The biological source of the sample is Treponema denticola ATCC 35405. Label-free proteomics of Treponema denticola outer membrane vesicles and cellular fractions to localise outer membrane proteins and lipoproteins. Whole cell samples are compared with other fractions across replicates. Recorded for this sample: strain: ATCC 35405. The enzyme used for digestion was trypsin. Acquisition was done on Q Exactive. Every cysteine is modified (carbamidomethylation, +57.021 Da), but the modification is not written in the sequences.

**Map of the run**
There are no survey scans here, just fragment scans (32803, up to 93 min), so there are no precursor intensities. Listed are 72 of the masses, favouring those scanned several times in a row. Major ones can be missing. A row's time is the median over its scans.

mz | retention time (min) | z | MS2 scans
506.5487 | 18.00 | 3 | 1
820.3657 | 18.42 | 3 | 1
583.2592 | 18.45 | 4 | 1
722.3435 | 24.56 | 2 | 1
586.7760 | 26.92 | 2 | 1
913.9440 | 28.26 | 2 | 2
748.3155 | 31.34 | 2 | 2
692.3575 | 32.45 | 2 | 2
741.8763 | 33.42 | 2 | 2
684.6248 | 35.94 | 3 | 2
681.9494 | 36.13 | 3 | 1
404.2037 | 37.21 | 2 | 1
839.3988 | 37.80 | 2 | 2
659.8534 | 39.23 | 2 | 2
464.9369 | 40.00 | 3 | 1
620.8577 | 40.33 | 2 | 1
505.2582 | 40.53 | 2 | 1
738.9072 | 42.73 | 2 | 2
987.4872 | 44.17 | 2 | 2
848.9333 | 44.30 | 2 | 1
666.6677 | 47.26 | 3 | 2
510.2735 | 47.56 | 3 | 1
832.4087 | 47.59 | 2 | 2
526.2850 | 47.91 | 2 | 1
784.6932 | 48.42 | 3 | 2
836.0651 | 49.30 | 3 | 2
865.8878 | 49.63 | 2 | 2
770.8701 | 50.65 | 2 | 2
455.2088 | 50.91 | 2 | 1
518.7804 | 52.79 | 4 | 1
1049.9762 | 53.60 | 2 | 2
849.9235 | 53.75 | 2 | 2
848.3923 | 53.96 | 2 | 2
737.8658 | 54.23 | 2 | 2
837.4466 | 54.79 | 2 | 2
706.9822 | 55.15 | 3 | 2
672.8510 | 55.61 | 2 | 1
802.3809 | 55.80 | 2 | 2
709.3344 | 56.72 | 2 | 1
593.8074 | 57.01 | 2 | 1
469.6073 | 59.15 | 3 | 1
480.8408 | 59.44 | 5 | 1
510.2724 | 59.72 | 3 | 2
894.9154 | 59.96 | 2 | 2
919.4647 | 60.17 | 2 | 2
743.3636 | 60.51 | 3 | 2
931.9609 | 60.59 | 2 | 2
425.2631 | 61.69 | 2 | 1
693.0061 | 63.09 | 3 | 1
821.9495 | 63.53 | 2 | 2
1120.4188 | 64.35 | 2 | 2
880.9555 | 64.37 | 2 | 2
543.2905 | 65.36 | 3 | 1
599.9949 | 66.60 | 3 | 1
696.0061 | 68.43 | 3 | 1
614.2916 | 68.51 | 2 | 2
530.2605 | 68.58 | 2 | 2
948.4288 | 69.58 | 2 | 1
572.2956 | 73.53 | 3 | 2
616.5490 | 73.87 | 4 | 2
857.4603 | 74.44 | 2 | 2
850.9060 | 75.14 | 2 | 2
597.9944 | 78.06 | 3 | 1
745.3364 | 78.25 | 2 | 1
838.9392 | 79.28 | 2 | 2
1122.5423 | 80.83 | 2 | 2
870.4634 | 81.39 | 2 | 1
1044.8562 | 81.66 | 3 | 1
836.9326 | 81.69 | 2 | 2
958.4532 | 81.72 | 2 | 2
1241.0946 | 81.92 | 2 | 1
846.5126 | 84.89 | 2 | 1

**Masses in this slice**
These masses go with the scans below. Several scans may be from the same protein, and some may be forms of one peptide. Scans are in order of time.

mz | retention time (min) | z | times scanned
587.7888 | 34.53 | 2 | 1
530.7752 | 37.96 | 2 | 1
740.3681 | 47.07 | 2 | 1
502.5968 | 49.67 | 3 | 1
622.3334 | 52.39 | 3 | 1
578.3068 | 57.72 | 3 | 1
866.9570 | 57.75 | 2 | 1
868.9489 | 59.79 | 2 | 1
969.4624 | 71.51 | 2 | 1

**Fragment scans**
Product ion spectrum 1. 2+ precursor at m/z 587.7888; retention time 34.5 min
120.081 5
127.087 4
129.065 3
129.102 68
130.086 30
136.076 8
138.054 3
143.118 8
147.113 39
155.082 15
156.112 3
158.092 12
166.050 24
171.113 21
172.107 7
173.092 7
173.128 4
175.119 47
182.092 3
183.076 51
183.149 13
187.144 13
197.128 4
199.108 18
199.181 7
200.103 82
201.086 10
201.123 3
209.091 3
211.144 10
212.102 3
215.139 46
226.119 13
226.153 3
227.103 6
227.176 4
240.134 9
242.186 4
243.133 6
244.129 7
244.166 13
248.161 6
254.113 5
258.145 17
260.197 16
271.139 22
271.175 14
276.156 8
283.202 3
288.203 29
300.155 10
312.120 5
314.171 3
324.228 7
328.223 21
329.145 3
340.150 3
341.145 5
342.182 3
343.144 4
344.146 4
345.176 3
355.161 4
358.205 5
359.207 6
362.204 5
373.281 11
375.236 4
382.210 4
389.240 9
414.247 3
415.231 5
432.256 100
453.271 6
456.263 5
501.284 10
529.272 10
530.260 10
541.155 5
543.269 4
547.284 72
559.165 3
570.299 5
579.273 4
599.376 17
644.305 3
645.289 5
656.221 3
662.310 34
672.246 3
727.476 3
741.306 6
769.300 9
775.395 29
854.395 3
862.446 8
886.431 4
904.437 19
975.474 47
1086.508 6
Explained peaks: 175.119 [y1], 288.203 [y2], 375.236 [y3], 432.256 [y4], 547.284 [y5], 662.310 [y6], 775.395 [y7], 904.437 [y8], 975.474 [y9], 200.103 [b2], 271.139 [b3], 158.092 [y1-NH3], 271.175 [y2-NH3], 358.205 [y3-NH3], 414.247 [y4-H2O], 415.231 [y4-NH3], 529.272 [y5-H2O], 530.260 [y5-NH3], 644.305 [y6-H2O], 645.289 [y6-NH3], 886.431 [y8-H2O], 1086.508 [y10-NH3], 543.269 [y10-H2O++], 182.092 [b2-H2O], 183.076 [b2-NH3], 254.113 [b3-NH3], 172.107 [a2], 579.273 [parent-NH3++], 173.092 [int(AE-CO)], 173.128 [int(SL-CO)], 201.086 [int(AE)], 201.123 [int(SL)], 215.139 [int(EL-CO)], 240.134 [int(GSL-H2O)], 243.133 [int(EL)], 258.145 [int(GSL)], 314.171 [int(AEL)], 329.145 [int(QAE)], 344.146 [int(LDN[Deamidated])]
Candidate: AQAELDN[Deamidated]GSLR
Assignment confidence: 0.99
Protein: Lipoprotein, putative (TDE_2147, Q73KS0)

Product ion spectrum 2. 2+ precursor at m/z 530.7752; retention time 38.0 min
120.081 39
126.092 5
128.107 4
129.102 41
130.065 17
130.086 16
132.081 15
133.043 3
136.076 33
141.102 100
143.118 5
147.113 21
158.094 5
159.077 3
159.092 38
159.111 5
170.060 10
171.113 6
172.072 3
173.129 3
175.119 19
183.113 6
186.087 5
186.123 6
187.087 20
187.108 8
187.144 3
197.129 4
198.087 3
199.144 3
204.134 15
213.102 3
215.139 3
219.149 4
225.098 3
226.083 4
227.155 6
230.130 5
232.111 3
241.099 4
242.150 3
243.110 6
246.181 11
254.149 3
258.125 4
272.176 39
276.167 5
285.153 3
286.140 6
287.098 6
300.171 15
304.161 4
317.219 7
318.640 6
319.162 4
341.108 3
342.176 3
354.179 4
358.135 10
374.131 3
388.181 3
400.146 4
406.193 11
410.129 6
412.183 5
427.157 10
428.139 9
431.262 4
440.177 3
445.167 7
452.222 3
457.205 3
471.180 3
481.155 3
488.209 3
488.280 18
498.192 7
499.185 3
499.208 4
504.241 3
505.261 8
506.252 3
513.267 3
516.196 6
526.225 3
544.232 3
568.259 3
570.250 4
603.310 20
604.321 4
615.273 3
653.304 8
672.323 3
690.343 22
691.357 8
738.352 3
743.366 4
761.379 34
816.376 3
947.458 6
Explained peaks: none made
Candidate: not identified

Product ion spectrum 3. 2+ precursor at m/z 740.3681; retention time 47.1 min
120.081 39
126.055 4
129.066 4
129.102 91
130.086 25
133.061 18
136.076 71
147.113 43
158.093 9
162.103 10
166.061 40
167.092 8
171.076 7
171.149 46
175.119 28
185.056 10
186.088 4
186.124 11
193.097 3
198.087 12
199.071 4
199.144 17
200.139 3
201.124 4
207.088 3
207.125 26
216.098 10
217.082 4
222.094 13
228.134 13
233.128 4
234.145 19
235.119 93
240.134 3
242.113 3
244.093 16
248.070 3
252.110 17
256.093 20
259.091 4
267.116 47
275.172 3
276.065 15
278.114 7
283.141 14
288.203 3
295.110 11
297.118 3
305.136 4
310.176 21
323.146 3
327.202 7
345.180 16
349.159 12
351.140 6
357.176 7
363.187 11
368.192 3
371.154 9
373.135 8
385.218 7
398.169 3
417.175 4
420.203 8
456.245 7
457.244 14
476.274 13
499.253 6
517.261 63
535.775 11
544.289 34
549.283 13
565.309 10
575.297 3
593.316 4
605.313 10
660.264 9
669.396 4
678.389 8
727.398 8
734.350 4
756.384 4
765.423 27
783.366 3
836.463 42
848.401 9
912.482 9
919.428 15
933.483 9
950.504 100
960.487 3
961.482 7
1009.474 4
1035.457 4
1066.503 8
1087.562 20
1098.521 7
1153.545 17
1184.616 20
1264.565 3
Explained peaks: 147.113 [y1], 234.145 [y2], 363.187 [y3], 476.274 [y4], 605.313 [y5], 734.350 [y6], 848.401 [y7], 919.428 [y8], 1066.503 [y9], 1153.545 [y10], 199.144 [b2], 327.202 [b3], 129.102 [y1-H2O], 130.086 [y1-NH3], 345.180 [y3-H2O], 1264.565 [y11-NH3], 310.176 [b3-NH3], 171.149 [a2], 373.135 [int(NEE)], 120.081 [immonium F]
Candidate: VVQSFANEELESK
Assignment confidence: 0.99
Protein: ABC transporter, ATP-binding/permease protein (TDE_2264, Q73KF4)

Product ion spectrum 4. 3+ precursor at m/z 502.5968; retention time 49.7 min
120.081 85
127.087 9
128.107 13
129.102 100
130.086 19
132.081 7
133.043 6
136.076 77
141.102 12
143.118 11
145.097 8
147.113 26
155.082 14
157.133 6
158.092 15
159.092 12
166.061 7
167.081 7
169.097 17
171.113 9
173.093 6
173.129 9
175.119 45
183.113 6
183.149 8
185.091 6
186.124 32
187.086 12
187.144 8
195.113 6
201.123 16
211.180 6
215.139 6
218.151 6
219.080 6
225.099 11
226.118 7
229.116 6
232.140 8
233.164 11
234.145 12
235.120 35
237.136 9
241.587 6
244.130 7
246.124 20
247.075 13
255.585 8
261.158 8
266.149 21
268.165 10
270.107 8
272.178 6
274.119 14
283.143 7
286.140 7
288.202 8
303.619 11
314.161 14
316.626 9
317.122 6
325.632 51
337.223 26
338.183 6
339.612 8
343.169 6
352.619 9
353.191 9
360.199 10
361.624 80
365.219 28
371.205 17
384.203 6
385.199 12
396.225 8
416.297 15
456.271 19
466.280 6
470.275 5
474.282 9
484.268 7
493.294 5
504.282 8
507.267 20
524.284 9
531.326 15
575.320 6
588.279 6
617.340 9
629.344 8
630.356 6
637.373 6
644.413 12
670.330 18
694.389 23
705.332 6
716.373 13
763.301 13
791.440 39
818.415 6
Explained peaks: 147.113 [y1], 234.145 [y2], 371.205 [y3], 470.275 [y4], 617.340 [y5], 504.282 [b4], 575.320 [b5], 818.415 [b7], 129.102 [y1-H2O], 130.086 [y1-NH3], 353.191 [y3-H2O], 244.130 [b4-NH3++], 120.081 [immonium F]
Candidate: KFDIANEAFVHSK
Assignment confidence: 0.90
Protein: ABC transporter, ATP-binding/permease protein (TDE_2264, Q73KF4)

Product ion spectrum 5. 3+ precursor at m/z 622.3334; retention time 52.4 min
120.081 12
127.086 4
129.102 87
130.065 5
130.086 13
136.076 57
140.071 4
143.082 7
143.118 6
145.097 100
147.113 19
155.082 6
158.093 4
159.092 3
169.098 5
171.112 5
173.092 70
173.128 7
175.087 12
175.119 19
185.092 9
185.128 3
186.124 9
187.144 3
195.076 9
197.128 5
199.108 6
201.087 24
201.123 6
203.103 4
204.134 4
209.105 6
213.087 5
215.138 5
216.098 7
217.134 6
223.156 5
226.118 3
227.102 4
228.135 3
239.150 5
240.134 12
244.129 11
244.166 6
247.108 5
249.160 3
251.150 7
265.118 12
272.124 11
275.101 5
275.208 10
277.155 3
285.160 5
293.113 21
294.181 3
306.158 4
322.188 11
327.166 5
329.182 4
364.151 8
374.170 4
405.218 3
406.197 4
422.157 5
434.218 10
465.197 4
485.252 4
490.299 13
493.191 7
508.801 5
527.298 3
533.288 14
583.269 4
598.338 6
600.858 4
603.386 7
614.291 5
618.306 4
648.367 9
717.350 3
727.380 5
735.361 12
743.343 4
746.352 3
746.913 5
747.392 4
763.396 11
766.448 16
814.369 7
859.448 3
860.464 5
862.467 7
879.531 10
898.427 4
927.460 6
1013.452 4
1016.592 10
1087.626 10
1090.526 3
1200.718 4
Explained peaks: 147.113 [y1], 275.208 [y2], 490.299 [y4], 603.386 [y5], 766.448 [y6], 879.531 [y7], 1016.592 [y8], 508.801 [y8++], 1087.626 [y9], 1200.718 [y10], 600.858 [y10++], 746.913 [y12++], 173.092 [b2], 244.129 [b3], 129.102 [y1-H2O], 130.086 [y1-NH3], 155.082 [b2-H2O], 226.118 [b3-H2O], 145.097 [a2], 272.124 [int(AAE)], 322.188 [int(IAH)], 329.182 [int(ISQ)], 364.151 [int(AEY)], 406.197 [int(YEI)], 422.157 [int(EYE)], 485.252 [int(AHIY)], 493.191 [int(AEYE)], 527.298 [int(HIYI)], 136.076 [immonium Y]
Candidate: TAAEYEIAHIYISQKK
Assignment confidence: 0.99
Protein: Lipoprotein, putative (TDE_2147, Q73KS0)

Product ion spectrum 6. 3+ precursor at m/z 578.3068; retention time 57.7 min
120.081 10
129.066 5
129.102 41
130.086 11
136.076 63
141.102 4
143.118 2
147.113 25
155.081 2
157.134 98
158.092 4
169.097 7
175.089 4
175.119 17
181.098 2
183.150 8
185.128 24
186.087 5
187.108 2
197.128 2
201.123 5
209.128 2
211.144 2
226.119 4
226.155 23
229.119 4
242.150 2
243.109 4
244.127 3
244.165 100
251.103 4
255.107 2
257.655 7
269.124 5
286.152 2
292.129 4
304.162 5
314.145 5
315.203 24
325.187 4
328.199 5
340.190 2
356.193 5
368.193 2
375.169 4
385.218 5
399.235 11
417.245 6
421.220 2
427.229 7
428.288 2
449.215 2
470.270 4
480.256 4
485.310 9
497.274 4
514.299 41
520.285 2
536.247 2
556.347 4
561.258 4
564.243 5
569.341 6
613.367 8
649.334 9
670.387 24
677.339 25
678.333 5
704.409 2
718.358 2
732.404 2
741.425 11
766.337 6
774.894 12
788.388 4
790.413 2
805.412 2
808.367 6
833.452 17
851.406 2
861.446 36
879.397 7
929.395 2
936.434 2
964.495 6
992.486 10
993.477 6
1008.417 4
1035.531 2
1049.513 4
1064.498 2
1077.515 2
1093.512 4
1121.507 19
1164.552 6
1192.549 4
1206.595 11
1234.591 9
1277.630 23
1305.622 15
Explained peaks: 147.113 [y1], 244.165 [y2], 315.203 [y3], 428.288 [y4], 485.310 [y5], 556.347 [y6], 613.367 [y7], 670.387 [y8], 741.425 [y9], 718.358 [y14++], 774.894 [y15++], 185.128 [b2], 569.341 [b5], 732.404 [b6], 861.446 [b7], 992.486 [b8], 1305.622 [b13], 129.102 [y1-H2O], 130.086 [y1-NH3], 226.155 [y2-H2O], 157.134 [a2], 704.409 [a6], 833.452 [a7], 964.495 [a8], 1277.630 [a13], 129.066 [int(AG)], 141.102 [int(AP-CO)], 169.097 [int(AP)], 186.087 [int(AGG)], 201.123 [int(ID-CO)], 229.119 [int(ID)], 242.150 [int(AGL)], 243.109 [int(GGAG)], 385.218 [int(IDR)], 449.215 [int(RYE)], 564.243 [int(DRYE)], 136.076 [immonium Y]
Candidate: AIIDRYEMAGGAGLAPK
Assignment confidence: 0.99
Protein: Lipoprotein, putative (TDE_2147, Q73KS0)

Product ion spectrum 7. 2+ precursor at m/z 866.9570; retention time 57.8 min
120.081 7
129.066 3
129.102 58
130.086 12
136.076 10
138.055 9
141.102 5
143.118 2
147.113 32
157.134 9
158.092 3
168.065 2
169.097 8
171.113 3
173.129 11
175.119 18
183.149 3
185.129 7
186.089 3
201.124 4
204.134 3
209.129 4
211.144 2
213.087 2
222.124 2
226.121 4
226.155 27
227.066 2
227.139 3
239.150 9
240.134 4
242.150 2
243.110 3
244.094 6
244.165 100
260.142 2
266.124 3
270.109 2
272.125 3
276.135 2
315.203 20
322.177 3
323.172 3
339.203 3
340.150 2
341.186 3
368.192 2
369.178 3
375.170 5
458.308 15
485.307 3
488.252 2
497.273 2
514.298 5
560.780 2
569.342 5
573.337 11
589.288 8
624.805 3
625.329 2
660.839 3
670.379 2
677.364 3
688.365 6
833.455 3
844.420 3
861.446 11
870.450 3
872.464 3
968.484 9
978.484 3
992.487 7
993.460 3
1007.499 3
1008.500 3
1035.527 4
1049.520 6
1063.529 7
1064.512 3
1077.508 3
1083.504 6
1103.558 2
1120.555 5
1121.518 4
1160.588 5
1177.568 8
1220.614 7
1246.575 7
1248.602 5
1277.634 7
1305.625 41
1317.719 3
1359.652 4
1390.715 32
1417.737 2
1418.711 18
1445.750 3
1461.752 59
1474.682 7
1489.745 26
The same neutral mass as scan 6, in a different charge state and at about the same time. The peaks in common include that scan's b5, b7, b8, b13, y1, y2, y3 and y5.
Explained peaks: 147.113 [y1], 244.165 [y2], 315.203 [y3], 485.307 [y5], 872.464 [y10], 660.839 [y13++], 185.129 [b2], 569.342 [b5], 861.446 [b7], 992.487 [b8], 1063.529 [b9], 1120.555 [b10], 560.780 [b10++], 1177.568 [b11], 589.288 [b11++], 1248.602 [b12], 624.805 [b12++], 1305.625 [b13], 1418.711 [b14], 1489.745 [b15], 129.102 [y1-H2O], 130.086 [y1-NH3], 226.155 [y2-H2O], 227.139 [y2-NH3], 844.420 [b7-NH3], 157.134 [a2], 833.455 [a7], 1035.527 [a9], 1220.614 [a12], 1277.634 [a13], 1390.715 [a14], 1461.752 [a15], 129.066 [int(AG)], 141.102 [int(AP-CO)], 143.118 [int(GL-CO)], 169.097 [int(AP)], 171.113 [int(GL)], 186.089 [int(AGG)], 242.150 [int(AGL)], 243.110 [int(GGAG)], 339.203 [int(GLAP)], 136.076 [immonium Y]
Candidate: AIIDRYEMAGGAGLAPK
Assignment confidence: 0.99
Protein: Lipoprotein, putative (TDE_2147, Q73KS0)
Likely co-fragmented peptide: MKDLYDYQYPIER [z=2] - 175.119 [y1], 260.142 [b2], 375.170 [b3], 488.252 [b4], 514.298 [y4], 677.364 [y5], 968.484 [y7], 1083.504 [y8], 1246.575 [y9], 1359.652 [y10], 1474.682 [y11]

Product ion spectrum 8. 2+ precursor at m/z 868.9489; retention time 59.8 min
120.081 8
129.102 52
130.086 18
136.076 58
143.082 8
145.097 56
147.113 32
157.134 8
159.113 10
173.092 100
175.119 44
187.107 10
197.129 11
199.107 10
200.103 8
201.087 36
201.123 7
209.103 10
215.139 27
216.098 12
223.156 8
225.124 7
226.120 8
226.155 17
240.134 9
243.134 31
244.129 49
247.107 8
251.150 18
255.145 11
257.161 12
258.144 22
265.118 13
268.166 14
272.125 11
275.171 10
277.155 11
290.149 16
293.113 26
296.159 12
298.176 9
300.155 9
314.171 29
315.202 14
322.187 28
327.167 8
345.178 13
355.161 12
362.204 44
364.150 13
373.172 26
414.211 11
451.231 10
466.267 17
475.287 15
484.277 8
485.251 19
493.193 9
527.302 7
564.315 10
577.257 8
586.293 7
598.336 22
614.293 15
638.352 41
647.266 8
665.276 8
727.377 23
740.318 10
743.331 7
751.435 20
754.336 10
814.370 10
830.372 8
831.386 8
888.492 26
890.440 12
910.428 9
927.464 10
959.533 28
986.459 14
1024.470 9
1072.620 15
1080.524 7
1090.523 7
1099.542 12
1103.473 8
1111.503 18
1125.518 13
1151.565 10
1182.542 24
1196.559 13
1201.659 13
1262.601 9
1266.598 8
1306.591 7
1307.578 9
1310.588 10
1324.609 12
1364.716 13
Compared with scan 5, this peptide measures about 128.10 Da lighter. Recurring here: scan 5's b2, b3 and y1. Shifted by that mass: that scan's y4 to 362.204 (y3 here), y5 to 475.287 (y4 here), y6 to 638.352 (y5 here), y7 to 751.435 (y6 here), y8 to 888.492 (y7 here).
Explained peaks: 147.113 [y1], 275.171 [y2], 362.204 [y3], 475.287 [y4], 638.352 [y5], 751.435 [y6], 888.492 [y7], 959.533 [y8], 1072.620 [y9], 1201.659 [y10], 1364.716 [y11], 173.092 [b2], 244.129 [b3], 373.172 [b4], 665.276 [b6], 986.459 [b9], 1099.542 [b10], 1262.601 [b11], 129.102 [y1-H2O], 130.086 [y1-NH3], 257.161 [y2-H2O], 258.144 [y2-NH3], 345.178 [y3-NH3], 226.120 [b3-H2O], 355.161 [b4-H2O], 647.266 [b6-H2O], 831.386 [b8-H2O], 145.097 [a2], 143.082 [int(AA)], 201.087 [int(AE)], 201.123 [int(IS)], 209.103 [int(AH)], 215.139 [int(EI-CO)], 216.098 [int(SQ)], 223.156 [int(HI-CO)], 225.124 [int(EI-H2O)], 243.134 [int(EI)], 251.150 [int(HI)], 265.118 [int(EY-CO)], 272.125 [int(AAE)], 277.155 [int(IY)], 293.113 [int(EY)], 296.159 [int(EIA-H2O)], 314.171 [int(EIA)], 322.187 [int(IAH)], 364.150 [int(AEY)], 414.211 [int(HIY)], 451.231 [int(EIAH)], 485.251 [int(AHIY)], 493.193 [int(AEYE)], 527.302 [int(HIYI)], 136.076 [immonium Y]
Candidate: TAAEYEIAHIYISQK
Assignment confidence: 0.99
Protein: Lipoprotein, putative (TDE_2147, Q73KS0)

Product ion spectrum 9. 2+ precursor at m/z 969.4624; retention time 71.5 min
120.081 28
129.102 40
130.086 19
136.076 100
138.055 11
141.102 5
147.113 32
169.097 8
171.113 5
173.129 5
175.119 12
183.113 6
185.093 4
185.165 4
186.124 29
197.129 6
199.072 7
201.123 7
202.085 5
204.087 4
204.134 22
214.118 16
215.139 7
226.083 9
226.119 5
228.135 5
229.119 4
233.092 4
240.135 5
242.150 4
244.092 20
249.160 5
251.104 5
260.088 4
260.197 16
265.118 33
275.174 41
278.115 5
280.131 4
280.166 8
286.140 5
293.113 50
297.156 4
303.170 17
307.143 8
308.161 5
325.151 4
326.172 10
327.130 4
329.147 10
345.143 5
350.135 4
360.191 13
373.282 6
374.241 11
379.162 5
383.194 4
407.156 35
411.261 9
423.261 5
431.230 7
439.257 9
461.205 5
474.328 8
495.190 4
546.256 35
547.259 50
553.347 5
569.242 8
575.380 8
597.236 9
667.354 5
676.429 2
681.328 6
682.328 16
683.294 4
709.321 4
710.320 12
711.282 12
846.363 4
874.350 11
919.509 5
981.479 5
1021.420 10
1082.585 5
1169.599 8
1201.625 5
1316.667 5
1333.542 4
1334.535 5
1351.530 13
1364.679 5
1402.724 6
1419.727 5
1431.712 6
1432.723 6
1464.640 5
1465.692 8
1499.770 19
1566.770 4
Explained peaks: 147.113 [y1], 260.197 [y2], 373.282 [y3], 474.328 [y4], 575.380 [y5], 676.429 [y6], 919.509 [y8], 1082.585 [y9], 1169.599 [y10], 1316.667 [y11], 1431.712 [y12], 293.113 [b2], 407.156 [b3], 129.102 [y1-H2O], 130.086 [y1-NH3], 265.118 [a2], 379.162 [a3], 327.130 [int(NET-H2O)], 329.147 [int(NVD)], 345.143 [int(NET)], 350.135 [int(DFS)], 120.081 [immonium F], 136.076 [immonium Y], 1432.723 [y12 isotope]
Candidate: YENVDFSYNETTTILK as its M+1 isotope
Assignment confidence: 0.99
Protein: ABC transporter, ATP-binding/permease protein (TDE_2264, Q73KF4)

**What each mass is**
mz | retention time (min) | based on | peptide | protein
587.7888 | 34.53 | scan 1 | AQAELDN[Deamidated]GSLR | Lipoprotein, putative (Q73KS0)
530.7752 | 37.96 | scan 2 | no label | -
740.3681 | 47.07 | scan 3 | VVQSFANEELESK | ABC transporter, ATP-binding/permease protein (Q73KF4)
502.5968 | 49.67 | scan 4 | KFDIANEAFVHSK | ABC transporter, ATP-binding/permease protein (Q73KF4)
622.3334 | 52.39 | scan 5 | TAAEYEIAHIYISQKK | Lipoprotein, putative (Q73KS0)
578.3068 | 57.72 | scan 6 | AIIDRYEMAGGAGLAPK | Lipoprotein, putative (Q73KS0)
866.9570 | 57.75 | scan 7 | AIIDRYEMAGGAGLAPK | Lipoprotein, putative (Q73KS0)
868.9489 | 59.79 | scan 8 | TAAEYEIAHIYISQK | Lipoprotein, putative (Q73KS0)
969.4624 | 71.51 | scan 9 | YENVDFSYNETTTILK as its M+1 isotope | ABC transporter, ATP-binding/permease protein (Q73KF4)

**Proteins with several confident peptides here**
- Scans 1, 5, 6, 7 and 8: 4 peptides of Lipoprotein, putative (TDE_2147, Q73KS0). These scans cover residues 49-59, 80-95 and 105-121 of its 153 residues.
- Scans 3, 4 and 9: 3 peptides of ABC transporter, ATP-binding/permease protein (TDE_2264, Q73KF4). These scans cover residues 231-256 and 361-376 of its 596 residues.